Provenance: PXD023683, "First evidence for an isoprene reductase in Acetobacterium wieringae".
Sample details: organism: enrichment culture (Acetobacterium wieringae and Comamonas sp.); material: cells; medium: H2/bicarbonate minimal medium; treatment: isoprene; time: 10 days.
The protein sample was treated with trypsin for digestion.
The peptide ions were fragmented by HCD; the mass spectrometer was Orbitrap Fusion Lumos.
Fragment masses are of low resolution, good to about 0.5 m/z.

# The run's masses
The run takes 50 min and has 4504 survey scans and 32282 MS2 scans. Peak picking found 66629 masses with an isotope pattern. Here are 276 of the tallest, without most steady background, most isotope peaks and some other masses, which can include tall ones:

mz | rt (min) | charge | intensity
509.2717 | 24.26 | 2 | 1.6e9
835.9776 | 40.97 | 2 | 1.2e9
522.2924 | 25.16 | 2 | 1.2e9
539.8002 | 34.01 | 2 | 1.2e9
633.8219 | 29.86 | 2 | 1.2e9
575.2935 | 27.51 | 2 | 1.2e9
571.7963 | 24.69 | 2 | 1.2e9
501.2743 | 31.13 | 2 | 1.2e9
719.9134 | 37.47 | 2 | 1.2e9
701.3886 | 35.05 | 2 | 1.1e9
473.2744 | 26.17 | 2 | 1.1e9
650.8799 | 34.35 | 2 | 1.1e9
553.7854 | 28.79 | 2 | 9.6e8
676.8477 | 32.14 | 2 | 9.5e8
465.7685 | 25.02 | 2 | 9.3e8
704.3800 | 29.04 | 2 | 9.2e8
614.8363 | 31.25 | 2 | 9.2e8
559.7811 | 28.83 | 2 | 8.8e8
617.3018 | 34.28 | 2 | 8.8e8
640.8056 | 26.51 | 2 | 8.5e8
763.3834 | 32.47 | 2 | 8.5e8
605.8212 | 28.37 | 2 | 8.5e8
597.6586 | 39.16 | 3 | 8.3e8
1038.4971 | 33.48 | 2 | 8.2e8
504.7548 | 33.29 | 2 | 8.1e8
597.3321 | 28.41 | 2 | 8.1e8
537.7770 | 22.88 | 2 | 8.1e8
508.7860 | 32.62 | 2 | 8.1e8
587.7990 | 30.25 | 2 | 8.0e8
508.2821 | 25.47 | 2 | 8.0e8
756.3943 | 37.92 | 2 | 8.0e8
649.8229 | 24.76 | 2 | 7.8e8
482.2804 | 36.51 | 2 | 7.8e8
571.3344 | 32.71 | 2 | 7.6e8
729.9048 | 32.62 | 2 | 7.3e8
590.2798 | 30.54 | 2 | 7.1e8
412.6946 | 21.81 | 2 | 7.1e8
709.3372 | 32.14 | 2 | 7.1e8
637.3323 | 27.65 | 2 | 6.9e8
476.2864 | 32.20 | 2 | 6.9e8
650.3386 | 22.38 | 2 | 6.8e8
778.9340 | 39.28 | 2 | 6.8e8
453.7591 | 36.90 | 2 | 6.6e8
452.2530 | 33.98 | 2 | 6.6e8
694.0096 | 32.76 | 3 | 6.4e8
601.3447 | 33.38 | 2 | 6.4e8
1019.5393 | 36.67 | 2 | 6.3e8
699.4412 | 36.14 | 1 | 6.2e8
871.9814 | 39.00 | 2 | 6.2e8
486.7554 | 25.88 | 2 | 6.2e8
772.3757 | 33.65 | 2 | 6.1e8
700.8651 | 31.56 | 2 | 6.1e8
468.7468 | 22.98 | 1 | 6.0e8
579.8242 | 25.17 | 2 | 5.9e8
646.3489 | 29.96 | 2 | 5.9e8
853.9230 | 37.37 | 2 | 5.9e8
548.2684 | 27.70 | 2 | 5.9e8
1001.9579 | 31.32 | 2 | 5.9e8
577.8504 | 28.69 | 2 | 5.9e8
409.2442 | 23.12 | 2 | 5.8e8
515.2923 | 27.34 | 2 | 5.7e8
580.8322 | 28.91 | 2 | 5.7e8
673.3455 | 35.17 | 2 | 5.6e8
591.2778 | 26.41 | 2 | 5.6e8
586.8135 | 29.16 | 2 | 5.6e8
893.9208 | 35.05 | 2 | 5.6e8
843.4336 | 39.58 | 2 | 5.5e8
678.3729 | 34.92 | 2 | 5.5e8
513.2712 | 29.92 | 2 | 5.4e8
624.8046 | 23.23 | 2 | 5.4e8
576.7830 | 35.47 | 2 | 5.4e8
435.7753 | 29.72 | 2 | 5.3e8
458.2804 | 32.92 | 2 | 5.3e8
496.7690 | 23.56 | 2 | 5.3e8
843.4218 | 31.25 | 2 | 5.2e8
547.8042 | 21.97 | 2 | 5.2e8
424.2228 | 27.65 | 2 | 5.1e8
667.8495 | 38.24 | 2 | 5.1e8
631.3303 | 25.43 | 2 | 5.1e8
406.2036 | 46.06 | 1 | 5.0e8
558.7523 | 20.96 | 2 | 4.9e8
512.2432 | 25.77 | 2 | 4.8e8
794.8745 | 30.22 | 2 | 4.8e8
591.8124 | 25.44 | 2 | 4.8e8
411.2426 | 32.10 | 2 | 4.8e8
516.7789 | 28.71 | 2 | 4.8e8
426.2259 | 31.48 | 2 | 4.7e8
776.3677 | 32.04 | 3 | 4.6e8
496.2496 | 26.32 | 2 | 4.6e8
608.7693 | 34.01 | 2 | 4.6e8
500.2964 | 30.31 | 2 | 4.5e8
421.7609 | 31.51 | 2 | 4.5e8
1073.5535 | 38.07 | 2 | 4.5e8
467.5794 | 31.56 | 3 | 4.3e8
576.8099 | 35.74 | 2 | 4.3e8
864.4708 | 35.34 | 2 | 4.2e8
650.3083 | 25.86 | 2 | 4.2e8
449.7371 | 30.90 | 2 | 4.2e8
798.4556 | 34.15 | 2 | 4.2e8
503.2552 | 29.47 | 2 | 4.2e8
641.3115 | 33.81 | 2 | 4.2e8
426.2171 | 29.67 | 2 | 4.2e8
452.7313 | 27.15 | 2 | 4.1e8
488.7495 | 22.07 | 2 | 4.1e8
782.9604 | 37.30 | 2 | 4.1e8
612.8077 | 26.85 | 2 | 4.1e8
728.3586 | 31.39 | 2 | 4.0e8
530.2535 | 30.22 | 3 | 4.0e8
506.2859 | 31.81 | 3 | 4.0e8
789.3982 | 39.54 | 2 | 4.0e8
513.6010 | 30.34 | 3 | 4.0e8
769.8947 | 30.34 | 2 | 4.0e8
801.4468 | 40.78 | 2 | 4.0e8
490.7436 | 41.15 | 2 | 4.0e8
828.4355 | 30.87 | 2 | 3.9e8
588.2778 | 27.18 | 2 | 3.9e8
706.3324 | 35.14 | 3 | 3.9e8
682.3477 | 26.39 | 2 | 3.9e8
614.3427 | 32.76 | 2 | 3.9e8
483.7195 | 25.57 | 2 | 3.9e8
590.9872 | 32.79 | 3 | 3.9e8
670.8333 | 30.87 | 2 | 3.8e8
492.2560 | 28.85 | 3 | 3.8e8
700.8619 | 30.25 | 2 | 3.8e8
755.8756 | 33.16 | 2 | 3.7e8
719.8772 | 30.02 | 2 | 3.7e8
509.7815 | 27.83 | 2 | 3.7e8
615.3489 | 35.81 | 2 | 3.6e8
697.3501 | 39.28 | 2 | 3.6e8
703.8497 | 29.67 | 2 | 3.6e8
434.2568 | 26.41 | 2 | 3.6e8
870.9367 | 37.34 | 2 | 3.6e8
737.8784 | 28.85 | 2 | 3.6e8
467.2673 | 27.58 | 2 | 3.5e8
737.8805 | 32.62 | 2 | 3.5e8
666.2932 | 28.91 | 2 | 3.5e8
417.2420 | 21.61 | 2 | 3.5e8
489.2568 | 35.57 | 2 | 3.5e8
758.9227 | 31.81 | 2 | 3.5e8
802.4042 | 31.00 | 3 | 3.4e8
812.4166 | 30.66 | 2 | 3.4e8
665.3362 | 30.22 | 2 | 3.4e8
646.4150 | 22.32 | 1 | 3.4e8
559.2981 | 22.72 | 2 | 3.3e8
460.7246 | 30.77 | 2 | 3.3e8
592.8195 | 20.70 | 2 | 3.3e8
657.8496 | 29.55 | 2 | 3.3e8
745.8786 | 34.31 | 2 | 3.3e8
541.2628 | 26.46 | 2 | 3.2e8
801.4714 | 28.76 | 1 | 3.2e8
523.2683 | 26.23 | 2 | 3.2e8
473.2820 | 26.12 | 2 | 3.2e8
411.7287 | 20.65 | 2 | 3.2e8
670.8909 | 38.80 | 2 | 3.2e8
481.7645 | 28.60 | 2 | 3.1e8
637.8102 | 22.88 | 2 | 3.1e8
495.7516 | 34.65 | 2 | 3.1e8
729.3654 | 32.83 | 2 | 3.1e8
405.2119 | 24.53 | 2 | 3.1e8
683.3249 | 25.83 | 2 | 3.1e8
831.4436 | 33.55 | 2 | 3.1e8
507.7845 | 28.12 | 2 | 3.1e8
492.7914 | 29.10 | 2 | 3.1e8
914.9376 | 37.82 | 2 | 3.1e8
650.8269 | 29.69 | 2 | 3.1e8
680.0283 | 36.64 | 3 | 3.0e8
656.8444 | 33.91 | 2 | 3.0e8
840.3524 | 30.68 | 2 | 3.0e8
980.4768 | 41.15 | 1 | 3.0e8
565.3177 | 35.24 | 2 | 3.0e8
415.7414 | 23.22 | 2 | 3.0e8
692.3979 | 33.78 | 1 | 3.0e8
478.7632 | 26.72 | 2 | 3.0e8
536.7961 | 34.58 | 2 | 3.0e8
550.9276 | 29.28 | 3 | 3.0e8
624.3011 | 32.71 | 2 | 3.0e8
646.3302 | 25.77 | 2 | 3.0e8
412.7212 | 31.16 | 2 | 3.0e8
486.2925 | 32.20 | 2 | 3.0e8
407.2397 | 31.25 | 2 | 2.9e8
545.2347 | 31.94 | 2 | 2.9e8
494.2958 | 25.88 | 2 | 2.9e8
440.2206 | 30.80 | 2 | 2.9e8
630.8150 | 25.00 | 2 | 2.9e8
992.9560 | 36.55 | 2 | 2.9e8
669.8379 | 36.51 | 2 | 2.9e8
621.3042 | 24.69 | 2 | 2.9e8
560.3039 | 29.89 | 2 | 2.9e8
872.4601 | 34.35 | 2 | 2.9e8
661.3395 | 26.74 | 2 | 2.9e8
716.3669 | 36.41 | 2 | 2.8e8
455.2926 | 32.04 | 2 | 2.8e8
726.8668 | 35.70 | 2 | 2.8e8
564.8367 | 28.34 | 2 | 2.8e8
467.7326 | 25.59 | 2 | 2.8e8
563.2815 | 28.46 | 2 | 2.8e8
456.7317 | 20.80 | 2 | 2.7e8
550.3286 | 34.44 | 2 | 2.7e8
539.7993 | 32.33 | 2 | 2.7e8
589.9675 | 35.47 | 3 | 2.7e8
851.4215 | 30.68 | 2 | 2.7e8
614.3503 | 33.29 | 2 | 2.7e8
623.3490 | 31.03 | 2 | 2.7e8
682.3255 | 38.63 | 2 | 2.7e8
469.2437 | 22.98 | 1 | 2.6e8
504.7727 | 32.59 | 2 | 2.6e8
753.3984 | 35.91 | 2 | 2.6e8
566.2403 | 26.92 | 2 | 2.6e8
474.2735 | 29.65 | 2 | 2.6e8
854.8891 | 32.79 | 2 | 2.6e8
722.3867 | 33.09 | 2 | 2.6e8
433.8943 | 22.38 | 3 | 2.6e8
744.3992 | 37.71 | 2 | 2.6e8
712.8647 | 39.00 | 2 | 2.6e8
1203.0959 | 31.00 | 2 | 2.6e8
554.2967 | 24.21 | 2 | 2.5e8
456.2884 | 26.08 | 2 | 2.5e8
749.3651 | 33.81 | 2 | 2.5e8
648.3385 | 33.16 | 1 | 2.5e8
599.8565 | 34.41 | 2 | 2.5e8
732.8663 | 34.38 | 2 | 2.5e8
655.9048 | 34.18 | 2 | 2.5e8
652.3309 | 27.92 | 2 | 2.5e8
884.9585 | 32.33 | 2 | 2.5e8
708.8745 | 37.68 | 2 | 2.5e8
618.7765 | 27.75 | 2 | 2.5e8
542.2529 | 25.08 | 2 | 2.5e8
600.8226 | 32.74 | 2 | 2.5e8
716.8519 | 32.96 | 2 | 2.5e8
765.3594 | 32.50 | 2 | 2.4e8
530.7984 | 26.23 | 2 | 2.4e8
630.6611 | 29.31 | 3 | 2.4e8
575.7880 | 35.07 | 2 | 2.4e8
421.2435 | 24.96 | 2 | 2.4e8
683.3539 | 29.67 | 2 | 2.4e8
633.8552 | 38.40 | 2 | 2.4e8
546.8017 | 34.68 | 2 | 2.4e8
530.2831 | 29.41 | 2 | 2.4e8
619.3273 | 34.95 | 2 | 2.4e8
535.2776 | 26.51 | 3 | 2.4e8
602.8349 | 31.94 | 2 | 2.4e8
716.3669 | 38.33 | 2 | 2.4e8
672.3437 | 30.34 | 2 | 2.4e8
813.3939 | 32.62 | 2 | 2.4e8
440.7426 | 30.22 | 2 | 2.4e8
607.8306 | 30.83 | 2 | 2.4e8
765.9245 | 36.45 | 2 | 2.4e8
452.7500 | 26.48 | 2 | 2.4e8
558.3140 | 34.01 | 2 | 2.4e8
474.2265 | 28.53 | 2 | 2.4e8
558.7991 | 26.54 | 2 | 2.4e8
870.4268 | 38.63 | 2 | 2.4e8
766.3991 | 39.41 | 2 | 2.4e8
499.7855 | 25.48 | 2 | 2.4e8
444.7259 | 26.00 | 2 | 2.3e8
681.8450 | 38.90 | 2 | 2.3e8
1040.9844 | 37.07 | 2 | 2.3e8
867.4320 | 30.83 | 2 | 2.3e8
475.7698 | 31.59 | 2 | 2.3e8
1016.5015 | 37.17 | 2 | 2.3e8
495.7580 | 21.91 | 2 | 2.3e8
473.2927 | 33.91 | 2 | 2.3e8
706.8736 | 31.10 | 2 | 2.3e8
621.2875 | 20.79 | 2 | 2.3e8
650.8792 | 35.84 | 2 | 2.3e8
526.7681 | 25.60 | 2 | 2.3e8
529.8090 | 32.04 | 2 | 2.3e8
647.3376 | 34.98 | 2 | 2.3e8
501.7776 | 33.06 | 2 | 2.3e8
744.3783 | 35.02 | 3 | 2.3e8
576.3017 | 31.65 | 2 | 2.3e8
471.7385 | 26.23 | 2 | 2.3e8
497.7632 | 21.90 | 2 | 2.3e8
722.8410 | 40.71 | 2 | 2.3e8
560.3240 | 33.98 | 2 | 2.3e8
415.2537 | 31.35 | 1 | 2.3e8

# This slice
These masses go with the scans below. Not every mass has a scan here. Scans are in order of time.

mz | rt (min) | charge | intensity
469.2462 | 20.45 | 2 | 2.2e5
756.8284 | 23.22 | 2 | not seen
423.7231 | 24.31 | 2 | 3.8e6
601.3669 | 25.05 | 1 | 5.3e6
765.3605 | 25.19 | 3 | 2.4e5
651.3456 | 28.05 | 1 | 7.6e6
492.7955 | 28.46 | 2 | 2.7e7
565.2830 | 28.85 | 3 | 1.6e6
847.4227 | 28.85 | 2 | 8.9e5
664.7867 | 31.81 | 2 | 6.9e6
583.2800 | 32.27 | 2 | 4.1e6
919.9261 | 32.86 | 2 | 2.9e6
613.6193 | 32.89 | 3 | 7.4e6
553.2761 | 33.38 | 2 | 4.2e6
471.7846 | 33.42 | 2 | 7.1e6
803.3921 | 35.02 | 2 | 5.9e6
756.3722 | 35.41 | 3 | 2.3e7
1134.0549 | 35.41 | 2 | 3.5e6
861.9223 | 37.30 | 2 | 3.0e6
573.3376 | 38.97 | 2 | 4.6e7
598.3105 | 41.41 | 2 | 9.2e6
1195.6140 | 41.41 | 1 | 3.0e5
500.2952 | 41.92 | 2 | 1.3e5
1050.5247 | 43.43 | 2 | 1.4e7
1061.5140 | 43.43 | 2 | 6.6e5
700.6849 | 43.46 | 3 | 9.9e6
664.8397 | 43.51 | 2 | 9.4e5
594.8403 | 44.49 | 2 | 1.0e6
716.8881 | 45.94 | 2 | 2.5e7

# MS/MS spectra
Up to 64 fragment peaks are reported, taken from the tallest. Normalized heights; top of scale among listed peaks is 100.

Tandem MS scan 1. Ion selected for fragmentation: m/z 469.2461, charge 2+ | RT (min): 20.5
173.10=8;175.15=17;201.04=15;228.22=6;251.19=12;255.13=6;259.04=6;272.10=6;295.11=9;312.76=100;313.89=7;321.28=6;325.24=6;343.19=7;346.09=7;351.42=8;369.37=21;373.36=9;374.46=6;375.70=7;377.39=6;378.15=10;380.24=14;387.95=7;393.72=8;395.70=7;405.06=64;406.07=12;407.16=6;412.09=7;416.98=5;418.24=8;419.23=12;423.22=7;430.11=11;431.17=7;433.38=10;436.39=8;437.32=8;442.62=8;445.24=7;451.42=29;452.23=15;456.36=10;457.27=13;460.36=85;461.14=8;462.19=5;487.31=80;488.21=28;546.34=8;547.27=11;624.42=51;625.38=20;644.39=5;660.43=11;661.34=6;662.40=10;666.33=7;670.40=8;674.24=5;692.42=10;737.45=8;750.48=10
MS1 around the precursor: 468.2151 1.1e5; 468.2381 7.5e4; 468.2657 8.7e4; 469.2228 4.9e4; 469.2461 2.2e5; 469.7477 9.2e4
Annotation: 175.15 (y1); 272.10 (y2); 343.19 (y3); 430.11 (y4); 487.31 (y5); 624.42 (y6); 312.76 (y6(2+)); 737.45 (y7); 369.37 (y7(2+)); 405.06 (y8(2+)); 201.04 (b2); 451.42 (b4); 666.33 (b7); 325.24 (y3-H2O); 433.38 (b4-H2O); 173.10 (a2); 460.36 (p-H2O(2+)); 488.21 (y5 M+1); 625.38 (y6 M+1)
Leading candidate: EAIHGSAPR, confident

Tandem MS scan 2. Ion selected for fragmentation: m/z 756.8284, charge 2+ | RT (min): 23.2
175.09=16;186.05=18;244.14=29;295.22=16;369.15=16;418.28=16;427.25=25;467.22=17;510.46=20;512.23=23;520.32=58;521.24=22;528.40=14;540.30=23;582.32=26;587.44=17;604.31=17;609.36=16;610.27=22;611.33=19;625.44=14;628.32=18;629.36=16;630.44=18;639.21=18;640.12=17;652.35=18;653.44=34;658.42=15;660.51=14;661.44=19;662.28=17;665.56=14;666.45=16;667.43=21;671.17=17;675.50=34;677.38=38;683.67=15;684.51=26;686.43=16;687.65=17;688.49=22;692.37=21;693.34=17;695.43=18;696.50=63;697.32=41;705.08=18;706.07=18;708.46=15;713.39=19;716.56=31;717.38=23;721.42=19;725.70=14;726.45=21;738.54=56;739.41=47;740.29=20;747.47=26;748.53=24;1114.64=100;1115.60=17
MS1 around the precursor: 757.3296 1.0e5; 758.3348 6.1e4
Annotation: nothing assigned
Leading candidate: none found

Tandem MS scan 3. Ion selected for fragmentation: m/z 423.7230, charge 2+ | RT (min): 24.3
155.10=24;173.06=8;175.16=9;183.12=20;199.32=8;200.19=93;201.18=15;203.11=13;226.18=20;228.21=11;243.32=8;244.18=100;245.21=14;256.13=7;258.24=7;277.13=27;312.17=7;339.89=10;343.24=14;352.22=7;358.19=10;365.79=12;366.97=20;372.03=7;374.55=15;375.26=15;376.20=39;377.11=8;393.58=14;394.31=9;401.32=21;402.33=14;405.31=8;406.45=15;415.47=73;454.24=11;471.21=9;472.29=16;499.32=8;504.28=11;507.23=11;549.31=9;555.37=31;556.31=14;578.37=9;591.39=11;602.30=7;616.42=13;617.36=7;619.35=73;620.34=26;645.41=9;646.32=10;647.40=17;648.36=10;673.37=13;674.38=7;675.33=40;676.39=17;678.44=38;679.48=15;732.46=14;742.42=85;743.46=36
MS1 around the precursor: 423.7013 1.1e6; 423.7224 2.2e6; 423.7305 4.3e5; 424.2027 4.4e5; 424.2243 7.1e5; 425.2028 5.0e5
Annotation: 244.18 (y2); 343.24 (y3); 472.29 (y4); 619.35 (y5); 732.46 (y6); 366.97 (y6(2+)); 228.21 (b2); 375.26 (b3); 504.28 (b4); 226.18 (y2-H2O); 602.30 (y5-NH3); 358.19 (b3-NH3); 200.19 (a2); 620.34 (y5 M+1)
Leading candidate: NIM(ox)EVPK, likely

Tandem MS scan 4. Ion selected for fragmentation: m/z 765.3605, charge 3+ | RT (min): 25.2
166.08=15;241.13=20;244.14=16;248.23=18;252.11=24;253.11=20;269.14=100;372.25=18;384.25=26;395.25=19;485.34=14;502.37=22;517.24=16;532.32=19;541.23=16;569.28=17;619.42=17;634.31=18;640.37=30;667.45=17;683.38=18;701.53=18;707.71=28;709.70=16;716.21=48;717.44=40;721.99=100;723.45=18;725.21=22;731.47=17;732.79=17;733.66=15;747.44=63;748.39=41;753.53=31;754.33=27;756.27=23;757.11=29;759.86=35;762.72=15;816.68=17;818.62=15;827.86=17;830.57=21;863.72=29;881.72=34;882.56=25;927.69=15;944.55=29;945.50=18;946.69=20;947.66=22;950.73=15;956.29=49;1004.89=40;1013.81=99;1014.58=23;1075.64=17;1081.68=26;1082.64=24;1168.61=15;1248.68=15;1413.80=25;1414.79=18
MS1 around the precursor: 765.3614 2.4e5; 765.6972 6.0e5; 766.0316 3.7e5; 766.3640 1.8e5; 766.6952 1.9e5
Annotation: 248.23 (y2); 395.25 (y3); 532.32 (y4); 717.44 (y6); 830.57 (y7); 944.55 (y8); 1081.68 (y9); 1168.61 (y10); 1413.80 (y13); 707.71 (y13(2+)); 863.72 (y16(2+)); 927.69 (y17(2+)); 956.29 (y18(2+)); 1013.81 (y19(2+)); 721.99 (y20(3+)); 269.14 (b2); 384.25 (b3); 569.28 (b5); 640.37 (b6); 753.53 (b7); 732.79 (b14(2+)); 950.73 (b18(2+)); 634.31 (b18(3+)); 683.38 (b19(3+)); 241.13 (a2); 945.50 (y8 M+1); 1414.79 (y13 M+1)
Leading candidate: MHDGQALQSGTSHNLGQHFTK, confident

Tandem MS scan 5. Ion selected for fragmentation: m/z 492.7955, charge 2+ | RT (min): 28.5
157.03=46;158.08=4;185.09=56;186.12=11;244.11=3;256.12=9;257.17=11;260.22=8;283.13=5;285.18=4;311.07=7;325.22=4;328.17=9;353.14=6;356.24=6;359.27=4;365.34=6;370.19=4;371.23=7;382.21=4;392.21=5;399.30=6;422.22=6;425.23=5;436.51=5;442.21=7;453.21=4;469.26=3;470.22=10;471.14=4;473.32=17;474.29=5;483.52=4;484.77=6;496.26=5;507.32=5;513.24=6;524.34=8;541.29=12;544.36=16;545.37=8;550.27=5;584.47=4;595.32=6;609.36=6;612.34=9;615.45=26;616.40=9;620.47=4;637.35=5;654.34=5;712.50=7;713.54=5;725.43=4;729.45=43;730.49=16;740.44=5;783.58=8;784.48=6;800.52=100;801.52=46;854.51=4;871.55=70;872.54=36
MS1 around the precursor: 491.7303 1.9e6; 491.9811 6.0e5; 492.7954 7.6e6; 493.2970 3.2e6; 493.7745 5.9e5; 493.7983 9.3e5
Annotation: 260.22 (y2); 359.27 (y3); 473.32 (y4); 544.36 (y5); 615.45 (y6); 729.45 (y7); 800.52 (y8); 871.55 (y9); 185.09 (b2); 256.12 (b3); 370.19 (b4); 725.43 (b8); 712.50 (y7-NH3); 854.51 (y9-NH3); 353.14 (b4-NH3); 609.36 (b7-NH3); 157.03 (a2); 474.29 (y4 M+1); 616.40 (y6 M+1); 730.49 (y7 M+1); 801.52 (y8 M+1); 872.54 (y9 M+1)
Leading candidate: IAANAANVLK, confident

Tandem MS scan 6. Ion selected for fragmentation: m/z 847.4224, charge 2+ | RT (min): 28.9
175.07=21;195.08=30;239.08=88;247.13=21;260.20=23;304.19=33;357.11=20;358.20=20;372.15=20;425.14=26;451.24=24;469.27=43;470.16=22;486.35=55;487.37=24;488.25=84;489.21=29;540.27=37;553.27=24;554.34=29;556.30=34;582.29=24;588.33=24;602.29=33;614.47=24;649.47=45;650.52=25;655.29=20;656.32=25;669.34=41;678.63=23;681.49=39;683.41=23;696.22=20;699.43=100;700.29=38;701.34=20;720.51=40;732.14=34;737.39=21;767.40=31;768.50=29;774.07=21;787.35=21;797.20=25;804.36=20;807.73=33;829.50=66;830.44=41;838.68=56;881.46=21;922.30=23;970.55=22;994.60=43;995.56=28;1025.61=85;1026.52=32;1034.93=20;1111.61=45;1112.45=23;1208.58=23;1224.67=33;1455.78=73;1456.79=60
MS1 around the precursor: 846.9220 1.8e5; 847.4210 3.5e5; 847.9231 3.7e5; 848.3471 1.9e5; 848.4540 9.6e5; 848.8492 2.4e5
Annotation: 260.20 (y2); 486.35 (y4); 649.47 (y5); 720.51 (y6); 1025.61 (y9); 1455.78 (y13); 797.20 (y14(2+)); 239.08 (b2); 425.14 (b4); 556.30 (b5); 669.34 (b6); 1208.58 (b11); 838.68 (p-H2O(2+)); 487.37 (y4 M+1); 650.52 (y5 M+1); 1026.52 (y9 M+1); 1456.79 (y13 M+1)
Leading candidate: THGEMLPAHAYPELK, confident

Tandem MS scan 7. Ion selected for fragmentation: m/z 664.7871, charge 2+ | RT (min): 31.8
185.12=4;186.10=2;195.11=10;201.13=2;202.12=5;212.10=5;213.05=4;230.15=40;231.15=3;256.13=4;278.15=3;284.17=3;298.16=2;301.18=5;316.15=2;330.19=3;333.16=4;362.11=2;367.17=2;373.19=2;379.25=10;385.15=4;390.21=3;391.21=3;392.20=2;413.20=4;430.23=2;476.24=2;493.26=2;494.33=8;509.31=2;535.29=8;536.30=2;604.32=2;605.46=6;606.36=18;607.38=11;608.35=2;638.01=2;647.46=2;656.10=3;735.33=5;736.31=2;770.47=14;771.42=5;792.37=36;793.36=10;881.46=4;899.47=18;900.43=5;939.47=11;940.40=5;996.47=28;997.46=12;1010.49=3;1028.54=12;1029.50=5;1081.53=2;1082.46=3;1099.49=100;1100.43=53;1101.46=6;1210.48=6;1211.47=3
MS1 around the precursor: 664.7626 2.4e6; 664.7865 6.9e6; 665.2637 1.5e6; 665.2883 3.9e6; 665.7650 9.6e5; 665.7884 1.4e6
Annotation: 278.15 (y2); 379.25 (y3); 494.33 (y4); 607.38 (y5); 770.47 (y6); 899.47 (y7); 1028.54 (y8); 1099.49 (y9); 230.15 (b2); 301.18 (b3); 430.23 (b4); 476.24 (y4-H2O); 881.46 (y7-H2O); 1010.49 (y8-H2O); 1081.53 (y9-H2O); 1082.46 (y9-NH3); 212.10 (b2-H2O); 284.17 (b3-NH3); 413.20 (b4-NH3); 202.12 (a2); 608.35 (y5 M+1); 771.42 (y6 M+1); 900.43 (y7 M+1); 1029.50 (y8 M+1); 1100.43 (y9 M+1)
Leading candidate: DNAEEYLDTMK, confident

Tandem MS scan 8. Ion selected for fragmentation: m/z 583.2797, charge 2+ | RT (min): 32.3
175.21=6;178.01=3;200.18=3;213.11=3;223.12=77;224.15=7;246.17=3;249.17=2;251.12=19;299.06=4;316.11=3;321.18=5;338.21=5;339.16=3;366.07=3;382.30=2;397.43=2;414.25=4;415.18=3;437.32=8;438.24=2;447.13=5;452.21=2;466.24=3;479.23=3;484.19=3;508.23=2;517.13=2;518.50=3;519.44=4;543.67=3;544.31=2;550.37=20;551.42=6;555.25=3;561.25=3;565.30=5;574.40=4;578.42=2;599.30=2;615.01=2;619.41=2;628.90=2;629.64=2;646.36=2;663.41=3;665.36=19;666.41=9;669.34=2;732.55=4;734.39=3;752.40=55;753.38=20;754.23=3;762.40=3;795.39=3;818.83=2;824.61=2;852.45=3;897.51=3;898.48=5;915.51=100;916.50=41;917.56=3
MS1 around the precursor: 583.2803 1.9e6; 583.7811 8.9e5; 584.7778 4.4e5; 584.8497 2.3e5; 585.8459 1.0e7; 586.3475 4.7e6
Annotation: 175.21 (y1); 338.21 (y2); 437.32 (y3); 550.37 (y4); 665.36 (y5); 752.40 (y6); 915.51 (y7); 251.12 (b2); 414.25 (b3); 321.18 (y2-NH3); 734.39 (y6-H2O); 897.51 (y7-H2O); 898.48 (y7-NH3); 223.12 (a2); 438.24 (y3 M+1); 551.42 (y4 M+1); 666.41 (y5 M+1); 753.38 (y6 M+1); 916.50 (y7 M+1)
Leading candidate: SYYSDLVYR, confident

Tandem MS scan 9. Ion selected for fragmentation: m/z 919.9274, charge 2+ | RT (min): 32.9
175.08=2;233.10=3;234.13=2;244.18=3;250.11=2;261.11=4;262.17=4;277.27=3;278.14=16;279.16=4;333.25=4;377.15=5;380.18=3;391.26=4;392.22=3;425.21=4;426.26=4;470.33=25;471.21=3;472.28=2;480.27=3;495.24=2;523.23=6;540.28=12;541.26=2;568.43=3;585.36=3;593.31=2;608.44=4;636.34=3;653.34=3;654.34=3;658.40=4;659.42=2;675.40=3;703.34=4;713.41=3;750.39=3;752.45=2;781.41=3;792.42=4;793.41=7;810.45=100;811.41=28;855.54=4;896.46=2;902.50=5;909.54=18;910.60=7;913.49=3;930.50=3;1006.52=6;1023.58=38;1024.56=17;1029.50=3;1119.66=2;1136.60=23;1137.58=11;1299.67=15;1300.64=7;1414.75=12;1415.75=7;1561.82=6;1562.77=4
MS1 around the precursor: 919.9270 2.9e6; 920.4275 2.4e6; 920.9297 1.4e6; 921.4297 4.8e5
Annotation: 175.08 (y1); 333.25 (y3); 470.33 (y4); 585.36 (y5); 713.41 (y6); 810.45 (y7); 909.54 (y8); 1023.58 (y9); 1136.60 (y10); 1299.67 (y11); 1414.75 (y12); 1561.82 (y13); 781.41 (y13(2+)); 278.14 (b2); 425.21 (b3); 540.28 (b4); 703.34 (b5); 930.50 (b7); 1029.50 (b8); 792.42 (y7-H2O); 793.41 (y7-NH3); 1006.52 (y9-NH3); 1119.66 (y10-NH3); 261.11 (b2-NH3); 523.23 (b4-NH3); 913.49 (b7-NH3); 250.11 (a2); 675.40 (a5); 902.50 (a7); 471.21 (y4 M+1); 541.26 (b4 M+1); 811.41 (y7 M+1); 910.60 (y8 M+1); 1024.56 (y9 M+1); 1137.58 (y10 M+1); 1300.64 (y11 M+1); 1415.75 (y12 M+1); 1562.77 (y13 M+1)
Leading candidate: YNFDYLNVPQDHSAR, confident

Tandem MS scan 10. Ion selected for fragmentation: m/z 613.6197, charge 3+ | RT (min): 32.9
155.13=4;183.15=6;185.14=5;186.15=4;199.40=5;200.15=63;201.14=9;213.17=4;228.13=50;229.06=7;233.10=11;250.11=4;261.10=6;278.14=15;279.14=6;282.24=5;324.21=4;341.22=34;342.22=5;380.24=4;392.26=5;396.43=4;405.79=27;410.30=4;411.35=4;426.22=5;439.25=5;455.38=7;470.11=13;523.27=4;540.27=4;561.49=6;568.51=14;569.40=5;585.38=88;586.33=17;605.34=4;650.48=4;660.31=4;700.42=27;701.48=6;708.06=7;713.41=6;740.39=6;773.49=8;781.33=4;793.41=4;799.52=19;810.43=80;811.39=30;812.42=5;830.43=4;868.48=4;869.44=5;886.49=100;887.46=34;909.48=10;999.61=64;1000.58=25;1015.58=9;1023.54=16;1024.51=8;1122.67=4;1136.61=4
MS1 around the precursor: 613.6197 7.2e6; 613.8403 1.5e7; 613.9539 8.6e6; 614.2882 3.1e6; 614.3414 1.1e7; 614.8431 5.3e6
The same neutral mass as scan 9, in a different charge state and at about the same time. The peaks in common include scan 9's y4, y5, y6, y7, y8, y9, y10 and y13(2+).
Annotation: 470.11 (y4); 585.38 (y5); 713.41 (y6); 810.43 (y7); 405.79 (y7(2+)); 909.48 (y8); 455.38 (y8(2+)); 1023.54 (y9); 1136.61 (y10); 650.48 (y11(2+)); 708.06 (y12(2+)); 781.33 (y13(2+)); 278.14 (b2); 540.27 (b4); 228.13 (y2-H2O); 793.41 (y7-NH3); 261.10 (b2-NH3); 523.27 (b4-NH3); 250.11 (a2); 586.33 (y5 M+1); 811.39 (y7 M+1); 1024.51 (y9 M+1)
Leading candidate: YNFDYLNVPQDHSAR, confident

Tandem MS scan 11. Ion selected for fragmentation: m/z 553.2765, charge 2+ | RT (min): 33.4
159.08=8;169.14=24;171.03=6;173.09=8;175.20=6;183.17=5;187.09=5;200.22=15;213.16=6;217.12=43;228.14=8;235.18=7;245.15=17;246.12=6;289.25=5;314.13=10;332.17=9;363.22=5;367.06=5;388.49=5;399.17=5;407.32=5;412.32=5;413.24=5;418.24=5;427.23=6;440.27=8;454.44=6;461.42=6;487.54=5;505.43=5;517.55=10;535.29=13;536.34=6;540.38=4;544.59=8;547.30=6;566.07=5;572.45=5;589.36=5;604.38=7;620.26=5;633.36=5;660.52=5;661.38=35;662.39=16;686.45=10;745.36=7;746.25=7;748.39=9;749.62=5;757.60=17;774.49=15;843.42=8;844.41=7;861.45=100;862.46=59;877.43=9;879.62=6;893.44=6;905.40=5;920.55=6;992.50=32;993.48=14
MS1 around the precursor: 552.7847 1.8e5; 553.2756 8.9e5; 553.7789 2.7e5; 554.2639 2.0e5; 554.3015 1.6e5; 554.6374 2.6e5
Annotation: 175.20 (y1); 289.25 (y2); 418.24 (y3); 604.38 (y4); 661.38 (y5); 774.49 (y6); 861.45 (y7); 992.50 (y8); 245.15 (b2); 332.17 (b3); 843.42 (y7-H2O); 228.14 (b2-NH3); 314.13 (b3-H2O); 427.23 (b4-H2O); 217.12 (a2); 544.59 (p-H2O(2+)); 159.08 (imm. W); 662.39 (y5 M+1); 862.46 (y7 M+1); 993.48 (y8 M+1)
Leading candidate: IMSLGWENR, confident

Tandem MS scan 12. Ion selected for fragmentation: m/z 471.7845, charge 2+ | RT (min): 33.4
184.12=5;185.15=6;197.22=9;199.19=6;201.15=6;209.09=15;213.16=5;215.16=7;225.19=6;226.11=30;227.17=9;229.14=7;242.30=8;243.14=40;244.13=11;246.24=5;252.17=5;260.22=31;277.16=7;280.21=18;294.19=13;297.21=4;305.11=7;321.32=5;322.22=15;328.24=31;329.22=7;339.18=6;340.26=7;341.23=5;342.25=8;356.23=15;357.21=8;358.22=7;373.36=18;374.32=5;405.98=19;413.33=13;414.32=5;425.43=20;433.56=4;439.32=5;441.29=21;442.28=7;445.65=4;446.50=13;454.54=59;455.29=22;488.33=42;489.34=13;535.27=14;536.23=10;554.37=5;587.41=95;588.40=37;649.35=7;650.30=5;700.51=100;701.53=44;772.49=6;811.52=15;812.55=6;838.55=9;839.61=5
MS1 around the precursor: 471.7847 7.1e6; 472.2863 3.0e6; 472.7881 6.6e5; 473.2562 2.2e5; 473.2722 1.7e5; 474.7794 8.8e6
Annotation: 260.22 (y2); 373.36 (y3); 488.33 (y4); 587.41 (y5); 294.19 (y5(2+)); 700.51 (y6); 243.14 (b2); 356.23 (b3); 455.29 (b4); 242.30 (y2-H2O); 811.52 (y7-NH3); 405.98 (y7-H2O(2+)); 225.19 (b2-H2O); 226.11 (b2-NH3); 339.18 (b3-NH3); 215.16 (a2); 328.24 (a3); 374.32 (y3 M+1); 489.34 (y4 M+1); 588.40 (y5 M+1); 701.53 (y6 M+1); 812.55 (y7-NH3 M+1)
Leading candidate: NQLVDIIK, confident

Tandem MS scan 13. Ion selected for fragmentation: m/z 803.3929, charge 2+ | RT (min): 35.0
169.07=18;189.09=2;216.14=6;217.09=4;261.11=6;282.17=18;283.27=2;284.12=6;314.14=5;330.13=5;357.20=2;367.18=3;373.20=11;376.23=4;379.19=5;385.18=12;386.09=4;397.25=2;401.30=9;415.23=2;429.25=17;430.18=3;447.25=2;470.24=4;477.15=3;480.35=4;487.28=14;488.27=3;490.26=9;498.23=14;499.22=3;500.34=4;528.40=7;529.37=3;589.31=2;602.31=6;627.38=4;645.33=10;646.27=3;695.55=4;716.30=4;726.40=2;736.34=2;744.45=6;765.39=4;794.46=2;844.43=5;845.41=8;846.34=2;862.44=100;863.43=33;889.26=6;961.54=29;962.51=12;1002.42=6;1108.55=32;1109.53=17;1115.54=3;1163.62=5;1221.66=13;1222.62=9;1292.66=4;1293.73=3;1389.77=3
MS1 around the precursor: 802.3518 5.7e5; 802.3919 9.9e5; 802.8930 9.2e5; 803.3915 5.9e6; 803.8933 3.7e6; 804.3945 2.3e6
Annotation: 373.20 (y3); 487.28 (y4); 602.31 (y5); 765.39 (y6); 862.44 (y7); 961.54 (y8); 1108.55 (y9); 1221.66 (y10); 1292.66 (y11); 1389.77 (y12); 695.55 (y12(2+)); 217.09 (b2); 314.14 (b3); 385.18 (b4); 498.23 (b5); 645.33 (b6); 744.45 (b7); 844.43 (y7-H2O); 845.41 (y7-NH3); 367.18 (b4-H2O); 480.35 (b5-H2O); 627.38 (b6-H2O); 726.40 (b7-H2O); 189.09 (a2); 357.20 (a4); 794.46 (p-H2O(2+)); 386.09 (b4 M+1); 488.27 (y4 M+1); 499.22 (b5 M+1); 646.27 (b6 M+1); 846.34 (y7-NH3 M+1); 863.43 (y7 M+1); 962.51 (y8 M+1); 1109.53 (y9 M+1); 1222.62 (y10 M+1); 1293.73 (y11 M+1)
Leading candidate: TDPALFVPYDNPEK, confident

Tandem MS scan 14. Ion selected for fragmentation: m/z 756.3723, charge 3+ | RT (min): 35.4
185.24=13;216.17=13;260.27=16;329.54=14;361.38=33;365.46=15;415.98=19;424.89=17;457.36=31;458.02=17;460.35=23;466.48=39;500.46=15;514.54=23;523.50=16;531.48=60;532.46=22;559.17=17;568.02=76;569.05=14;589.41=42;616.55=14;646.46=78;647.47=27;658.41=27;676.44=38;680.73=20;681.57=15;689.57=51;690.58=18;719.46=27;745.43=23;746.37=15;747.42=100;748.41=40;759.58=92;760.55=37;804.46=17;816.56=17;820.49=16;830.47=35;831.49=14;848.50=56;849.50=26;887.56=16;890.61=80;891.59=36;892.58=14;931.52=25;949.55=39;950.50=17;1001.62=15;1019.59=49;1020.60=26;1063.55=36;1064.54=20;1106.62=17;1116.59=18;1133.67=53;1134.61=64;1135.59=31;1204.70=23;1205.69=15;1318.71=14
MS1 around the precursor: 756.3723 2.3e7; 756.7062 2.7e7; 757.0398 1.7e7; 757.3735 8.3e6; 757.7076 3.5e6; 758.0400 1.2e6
Annotation: 260.27 (y2); 361.38 (y3); 531.48 (y5); 646.46 (y6); 759.58 (y7); 890.61 (y8); 1019.59 (y9); 1133.67 (y10); 1204.70 (y11); 1318.71 (y12); 460.35 (b4); 589.41 (b5); 676.44 (b6); 747.42 (b7); 848.50 (b8); 424.89 (b8(2+)); 949.55 (b9); 1063.55 (b10); 1134.61 (b11); 568.02 (b11(2+)); 689.57 (b13(2+)); 457.36 (y4-NH3); 1001.62 (y9-H2O); 658.41 (b6-H2O); 830.47 (b8-H2O); 931.52 (b9-H2O); 523.50 (b10-H2O(2+)); 719.46 (a7); 820.49 (a8); 1116.59 (b11-H2O or y10-NH3); 647.47 (y6 M+1); 748.41 (b7 M+1); 760.55 (y7 M+1); 849.50 (b8 M+1); 891.59 (y8 M+1); 950.50 (b9 M+1); 1020.60 (y9 M+1); 1064.54 (b10 M+1); 1135.59 (b11 M+1); 1205.69 (y11 M+1)
Leading candidate: RTAMESATTNANEMIDGLTLK, confident

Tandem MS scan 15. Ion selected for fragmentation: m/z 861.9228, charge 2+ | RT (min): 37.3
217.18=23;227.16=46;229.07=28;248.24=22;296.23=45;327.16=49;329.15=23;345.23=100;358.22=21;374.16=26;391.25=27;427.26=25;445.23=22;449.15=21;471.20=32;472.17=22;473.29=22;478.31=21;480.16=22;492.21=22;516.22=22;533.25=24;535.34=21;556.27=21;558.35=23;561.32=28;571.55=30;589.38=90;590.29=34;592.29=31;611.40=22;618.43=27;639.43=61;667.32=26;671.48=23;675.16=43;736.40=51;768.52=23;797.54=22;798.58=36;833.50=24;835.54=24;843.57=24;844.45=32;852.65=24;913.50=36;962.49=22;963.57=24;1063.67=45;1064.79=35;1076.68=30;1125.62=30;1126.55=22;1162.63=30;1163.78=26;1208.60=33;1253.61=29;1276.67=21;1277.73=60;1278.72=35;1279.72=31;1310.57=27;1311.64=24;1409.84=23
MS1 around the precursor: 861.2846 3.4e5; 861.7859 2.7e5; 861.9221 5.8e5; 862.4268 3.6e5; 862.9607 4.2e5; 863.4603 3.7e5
Annotation: 478.31 (y4); 592.29 (y5); 833.50 (y7); 962.49 (y8); 1076.68 (y9); 1278.72 (y11); 229.07 (b2); 445.23 (b4); 516.22 (b5); 427.26 (b4-H2O); 1279.72 (y11 M+1)
Leading candidate: LDDTAMNEQLNAFIK, probable

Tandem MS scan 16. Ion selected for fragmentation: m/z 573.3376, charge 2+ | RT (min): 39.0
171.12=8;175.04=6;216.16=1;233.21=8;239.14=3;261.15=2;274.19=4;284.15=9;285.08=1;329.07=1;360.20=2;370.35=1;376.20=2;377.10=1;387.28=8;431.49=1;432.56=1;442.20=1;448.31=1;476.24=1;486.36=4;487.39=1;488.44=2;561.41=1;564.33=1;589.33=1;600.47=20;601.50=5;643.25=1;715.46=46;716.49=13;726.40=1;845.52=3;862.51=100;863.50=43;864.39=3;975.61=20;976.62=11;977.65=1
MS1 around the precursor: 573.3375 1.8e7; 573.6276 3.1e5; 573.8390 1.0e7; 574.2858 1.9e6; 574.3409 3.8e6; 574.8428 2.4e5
Annotation: 175.04 (y1); 274.19 (y2); 387.28 (y3); 486.36 (y4); 600.47 (y5); 715.46 (y6); 862.51 (y7); 975.61 (y8); 488.44 (y8(2+)); 171.12 (b2); 284.15 (b3); 845.52 (y7-NH3); 487.39 (y4 M+1); 601.50 (y5 M+1); 716.49 (y6 M+1); 863.50 (y7 M+1); 976.62 (y8 M+1)
Leading candidate: GLIFDNVLVR, confident

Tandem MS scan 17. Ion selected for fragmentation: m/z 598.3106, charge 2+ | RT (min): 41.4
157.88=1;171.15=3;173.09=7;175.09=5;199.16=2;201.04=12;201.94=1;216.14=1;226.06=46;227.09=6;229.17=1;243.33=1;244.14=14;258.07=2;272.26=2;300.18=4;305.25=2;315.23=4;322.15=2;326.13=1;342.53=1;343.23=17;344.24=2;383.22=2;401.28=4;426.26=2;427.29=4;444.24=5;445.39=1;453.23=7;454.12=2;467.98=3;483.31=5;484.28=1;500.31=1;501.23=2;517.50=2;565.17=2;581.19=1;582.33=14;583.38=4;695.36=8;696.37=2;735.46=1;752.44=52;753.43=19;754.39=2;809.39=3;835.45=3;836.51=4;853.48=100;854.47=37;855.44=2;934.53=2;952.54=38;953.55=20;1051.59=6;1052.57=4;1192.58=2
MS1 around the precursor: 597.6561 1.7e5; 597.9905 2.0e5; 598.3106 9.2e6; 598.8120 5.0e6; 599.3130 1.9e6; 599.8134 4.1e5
Annotation: 175.09 (y1); 322.15 (y2); 453.23 (y3); 582.33 (y4); 695.36 (y5); 752.44 (y6); 853.48 (y7); 952.54 (y8); 1051.59 (y9); 244.14 (b2); 343.23 (b3); 444.24 (b4); 501.23 (b5); 835.45 (y7-H2O); 836.51 (y7-NH3); 934.53 (y8-H2O); 517.50 (y9-H2O(2+)); 226.06 (b2-H2O); 483.31 (b5-H2O); 315.23 (a3); 445.39 (b4 M+1); 454.12 (y3 M+1); 484.28 (b5-H2O M+1); 583.38 (y4 M+1); 696.37 (y5 M+1); 753.43 (y6 M+1); 854.47 (y7 M+1); 953.55 (y8 M+1); 1052.57 (y9 M+1)
Leading candidate: (carb)-TVVTGIEMFR, probable

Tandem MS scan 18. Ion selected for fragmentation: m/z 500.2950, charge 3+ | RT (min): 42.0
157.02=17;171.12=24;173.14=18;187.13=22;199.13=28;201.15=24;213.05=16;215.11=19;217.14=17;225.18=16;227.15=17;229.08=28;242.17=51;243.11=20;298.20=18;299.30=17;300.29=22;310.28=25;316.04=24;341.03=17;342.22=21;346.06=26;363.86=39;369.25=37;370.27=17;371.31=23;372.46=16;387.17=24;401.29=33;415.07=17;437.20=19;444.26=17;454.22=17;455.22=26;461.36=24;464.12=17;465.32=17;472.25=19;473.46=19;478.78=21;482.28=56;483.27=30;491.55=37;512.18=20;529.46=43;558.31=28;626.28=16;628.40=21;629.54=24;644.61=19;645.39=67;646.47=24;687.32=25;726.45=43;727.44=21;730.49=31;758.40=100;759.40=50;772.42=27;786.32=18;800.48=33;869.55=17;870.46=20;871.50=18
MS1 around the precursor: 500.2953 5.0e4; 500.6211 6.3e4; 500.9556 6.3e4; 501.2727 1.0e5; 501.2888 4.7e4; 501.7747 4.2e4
Annotation: nothing assigned
Leading candidate: no confident match

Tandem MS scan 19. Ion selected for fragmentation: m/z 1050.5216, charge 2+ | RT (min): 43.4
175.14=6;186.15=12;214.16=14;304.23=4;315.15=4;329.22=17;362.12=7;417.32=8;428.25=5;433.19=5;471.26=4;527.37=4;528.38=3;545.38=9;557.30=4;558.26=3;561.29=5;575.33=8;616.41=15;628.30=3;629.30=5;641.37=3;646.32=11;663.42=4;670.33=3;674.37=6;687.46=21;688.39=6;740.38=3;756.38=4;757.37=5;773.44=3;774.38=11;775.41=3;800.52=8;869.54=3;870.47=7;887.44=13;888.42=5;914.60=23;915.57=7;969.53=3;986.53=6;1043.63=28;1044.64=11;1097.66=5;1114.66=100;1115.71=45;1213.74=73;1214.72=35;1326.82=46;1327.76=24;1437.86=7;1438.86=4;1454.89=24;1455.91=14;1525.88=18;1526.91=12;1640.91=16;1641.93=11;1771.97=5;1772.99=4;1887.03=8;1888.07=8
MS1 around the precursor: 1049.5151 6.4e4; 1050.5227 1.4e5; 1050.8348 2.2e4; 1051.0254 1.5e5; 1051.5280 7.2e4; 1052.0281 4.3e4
Annotation: 175.14 (y1); 304.23 (y2); 417.32 (y3); 545.38 (y4); 616.41 (y5); 687.46 (y6); 800.52 (y7); 914.60 (y8); 1043.63 (y9); 1114.66 (y10); 1213.74 (y11); 1326.82 (y12); 1454.89 (y13); 1525.88 (y14); 1640.91 (y15); 1771.97 (y16); 1887.03 (y17); 214.16 (b2); 329.22 (b3); 575.33 (b5); 646.32 (b6); 774.38 (b7); 887.44 (b8); 986.53 (b9); 527.37 (y4-H2O); 670.33 (y6-NH3); 1097.66 (y10-NH3); 1437.86 (y13-NH3); 557.30 (b5-H2O); 628.30 (b6-H2O); 629.30 (b6-NH3); 756.38 (b7-H2O); 757.37 (b7-NH3); 869.54 (b8-H2O); 870.47 (b8-NH3); 969.53 (b9-NH3); 186.15 (a2); 688.39 (y6 M+1); 775.41 (b7 M+1); 888.42 (b8 M+1); 915.57 (y8 M+1); 1044.64 (y9 M+1); 1115.71 (y10 M+1); 1214.72 (y11 M+1); 1327.76 (y12 M+1); 1438.86 (y13-NH3 M+1); 1455.91 (y13 M+1); 1526.91 (y14 M+1); 1641.93 (y15 M+1); 1772.99 (y16 M+1); 1888.07 (y17 M+1)
Leading candidate: NVDMDAQLVAENIAAQLER, confident

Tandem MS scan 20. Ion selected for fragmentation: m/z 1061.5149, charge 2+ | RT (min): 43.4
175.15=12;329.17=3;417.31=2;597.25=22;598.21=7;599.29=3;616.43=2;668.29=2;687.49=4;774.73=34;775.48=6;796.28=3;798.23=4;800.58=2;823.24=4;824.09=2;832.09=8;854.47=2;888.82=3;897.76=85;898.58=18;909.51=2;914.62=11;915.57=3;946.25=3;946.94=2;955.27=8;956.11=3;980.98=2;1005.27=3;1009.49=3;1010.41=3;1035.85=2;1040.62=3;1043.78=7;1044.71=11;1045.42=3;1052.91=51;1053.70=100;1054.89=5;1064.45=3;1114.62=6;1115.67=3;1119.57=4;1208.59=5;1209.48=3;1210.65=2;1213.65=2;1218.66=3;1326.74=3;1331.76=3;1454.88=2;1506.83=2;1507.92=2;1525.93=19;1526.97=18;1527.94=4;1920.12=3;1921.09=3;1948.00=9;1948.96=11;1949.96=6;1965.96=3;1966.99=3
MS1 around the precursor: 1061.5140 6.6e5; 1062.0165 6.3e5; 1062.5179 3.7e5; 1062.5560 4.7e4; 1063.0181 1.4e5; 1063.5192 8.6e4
Annotation: nothing assigned
Leading candidate: unknown

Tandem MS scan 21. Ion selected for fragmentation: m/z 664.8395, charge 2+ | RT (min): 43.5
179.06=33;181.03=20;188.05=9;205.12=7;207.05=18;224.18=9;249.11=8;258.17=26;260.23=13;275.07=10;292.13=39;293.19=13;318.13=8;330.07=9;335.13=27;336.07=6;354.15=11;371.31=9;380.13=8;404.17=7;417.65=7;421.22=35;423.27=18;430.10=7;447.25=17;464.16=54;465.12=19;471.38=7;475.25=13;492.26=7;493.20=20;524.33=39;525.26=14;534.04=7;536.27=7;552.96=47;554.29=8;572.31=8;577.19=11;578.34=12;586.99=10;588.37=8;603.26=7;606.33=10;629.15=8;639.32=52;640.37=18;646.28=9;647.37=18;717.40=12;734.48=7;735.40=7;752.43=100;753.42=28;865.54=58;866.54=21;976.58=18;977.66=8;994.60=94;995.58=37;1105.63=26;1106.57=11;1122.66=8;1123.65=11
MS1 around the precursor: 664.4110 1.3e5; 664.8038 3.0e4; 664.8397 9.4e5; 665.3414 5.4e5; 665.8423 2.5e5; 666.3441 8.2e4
Annotation: 260.23 (y2); 423.27 (y3); 524.33 (y4); 639.32 (y5); 752.43 (y6); 865.54 (y7); 994.60 (y8); 1122.66 (y9); 207.05 (b1); 335.13 (b2); 464.16 (b3); 577.19 (b4); 734.48 (y6-H2O); 735.40 (y6-NH3); 976.58 (y8-H2O); 1105.63 (y9-NH3); 552.96 (y9-H2O(2+)); 318.13 (b2-NH3); 447.25 (b3-NH3); 179.06 (a1); 465.12 (b3 M+1); 525.26 (y4 M+1); 640.37 (y5 M+1); 753.42 (y6 M+1); 866.54 (y7 M+1); 977.66 (y8-H2O M+1); 995.58 (y8 M+1); 1106.57 (y9-NH3 M+1)
Leading candidate: (carb)-YQEILDTYIK, probable

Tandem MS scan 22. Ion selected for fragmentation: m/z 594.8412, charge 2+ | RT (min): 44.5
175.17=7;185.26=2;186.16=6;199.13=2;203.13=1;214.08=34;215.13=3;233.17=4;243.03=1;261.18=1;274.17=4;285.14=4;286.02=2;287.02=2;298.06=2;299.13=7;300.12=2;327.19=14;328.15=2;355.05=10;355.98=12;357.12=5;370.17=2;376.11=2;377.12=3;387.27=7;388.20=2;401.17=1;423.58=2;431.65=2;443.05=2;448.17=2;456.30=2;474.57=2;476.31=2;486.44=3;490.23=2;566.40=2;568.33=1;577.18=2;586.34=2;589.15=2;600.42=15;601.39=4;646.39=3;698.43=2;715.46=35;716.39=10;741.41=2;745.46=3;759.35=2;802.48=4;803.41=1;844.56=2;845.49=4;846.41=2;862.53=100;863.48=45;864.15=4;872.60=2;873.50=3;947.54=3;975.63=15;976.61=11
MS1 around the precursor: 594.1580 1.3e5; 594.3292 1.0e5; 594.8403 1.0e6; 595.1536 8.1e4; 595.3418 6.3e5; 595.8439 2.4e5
Against scan 16, this peptide measures about 43.01 Da heavier. Shared peaks include that scan's y1, y2, y3, y4, y5, y6, y7 and y8. Shifted by that mass: scan 16's b2 to 214.08, b3 to 327.19.
Annotation: 175.17 (y1); 274.17 (y2); 387.27 (y3); 486.44 (y4); 600.42 (y5); 715.46 (y6); 862.53 (y7); 975.63 (y8); 214.08 (b2); 327.19 (b3); 802.48 (b7); 698.43 (y6-NH3); 845.49 (y7-NH3); 186.16 (a2); 388.20 (y3 M+1); 601.39 (y5 M+1); 716.39 (y6 M+1); 803.41 (b7 M+1); 846.41 (y7-NH3 M+1); 863.48 (y7 M+1); 976.61 (y8 M+1)
Leading candidate: (carb)-GLIFDNVLVR, likely

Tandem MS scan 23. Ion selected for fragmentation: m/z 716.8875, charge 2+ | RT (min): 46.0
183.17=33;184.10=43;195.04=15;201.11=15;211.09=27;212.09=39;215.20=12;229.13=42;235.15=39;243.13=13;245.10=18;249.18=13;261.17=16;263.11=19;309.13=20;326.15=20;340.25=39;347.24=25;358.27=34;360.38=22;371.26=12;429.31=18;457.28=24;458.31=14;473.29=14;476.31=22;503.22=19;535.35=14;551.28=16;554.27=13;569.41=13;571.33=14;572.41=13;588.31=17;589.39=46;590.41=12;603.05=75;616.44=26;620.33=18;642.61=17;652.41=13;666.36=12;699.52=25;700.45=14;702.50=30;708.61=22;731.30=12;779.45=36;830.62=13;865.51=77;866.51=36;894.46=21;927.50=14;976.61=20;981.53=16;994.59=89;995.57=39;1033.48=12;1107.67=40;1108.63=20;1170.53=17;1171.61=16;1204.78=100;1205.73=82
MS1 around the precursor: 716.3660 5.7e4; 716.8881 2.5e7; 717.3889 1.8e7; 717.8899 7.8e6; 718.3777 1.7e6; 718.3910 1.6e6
Annotation: 347.24 (y3); 476.31 (y4); 589.39 (y5); 702.50 (y6); 865.51 (y7); 994.59 (y8); 1107.67 (y9); 1204.78 (y10); 603.05 (y10(2+)); 229.13 (b2); 326.15 (b3); 731.30 (b6); 571.33 (y5-H2O); 976.61 (y8-H2O); 211.09 (b2-H2O); 212.09 (b2-NH3); 309.13 (b3-NH3); 551.28 (b5-NH3); 201.11 (a2); 590.41 (y5 M+1); 866.51 (y7 M+1); 995.57 (y8 M+1); 1108.63 (y9 M+1); 1205.73 (y10 M+1)
Leading candidate: NNPLEYILESIK, confident

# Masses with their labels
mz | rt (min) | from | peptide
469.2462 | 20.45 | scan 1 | EAIHGSAPR
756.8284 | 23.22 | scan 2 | unknown
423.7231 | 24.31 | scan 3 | NIM(ox)EVPK (uncertain)
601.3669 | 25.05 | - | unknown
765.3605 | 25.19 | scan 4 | MHDGQALQSGTSHNLGQHFTK
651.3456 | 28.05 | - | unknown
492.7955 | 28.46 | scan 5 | IAANAANVLK
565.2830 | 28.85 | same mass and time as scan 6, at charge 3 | THGEMLPAHAYPELK
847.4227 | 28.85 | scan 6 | THGEMLPAHAYPELK
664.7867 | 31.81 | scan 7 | DNAEEYLDTMK
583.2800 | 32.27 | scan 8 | SYYSDLVYR
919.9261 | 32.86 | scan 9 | YNFDYLNVPQDHSAR
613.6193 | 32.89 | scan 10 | YNFDYLNVPQDHSAR
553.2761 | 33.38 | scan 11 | IMSLGWENR
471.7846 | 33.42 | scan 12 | NQLVDIIK
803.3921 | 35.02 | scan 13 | TDPALFVPYDNPEK
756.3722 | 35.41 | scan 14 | RTAMESATTNANEMIDGLTLK
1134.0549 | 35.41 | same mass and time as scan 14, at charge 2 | RTAMESATTNANEMIDGLTLK
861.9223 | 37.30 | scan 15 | LDDTAMNEQLNAFIK
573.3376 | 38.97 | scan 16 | GLIFDNVLVR
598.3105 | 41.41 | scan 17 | (carb)-TVVTGIEMFR
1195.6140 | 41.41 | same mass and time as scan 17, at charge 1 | (carb)-TVVTGIEMFR
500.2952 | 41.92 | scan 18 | unknown
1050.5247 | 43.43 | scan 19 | NVDMDAQLVAENIAAQLER
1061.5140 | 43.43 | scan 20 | unknown
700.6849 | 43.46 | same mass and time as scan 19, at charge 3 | NVDMDAQLVAENIAAQLER
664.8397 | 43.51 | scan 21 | (carb)-YQEILDTYIK
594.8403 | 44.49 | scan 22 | (carb)-GLIFDNVLVR (uncertain)
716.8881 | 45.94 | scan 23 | NNPLEYILESIK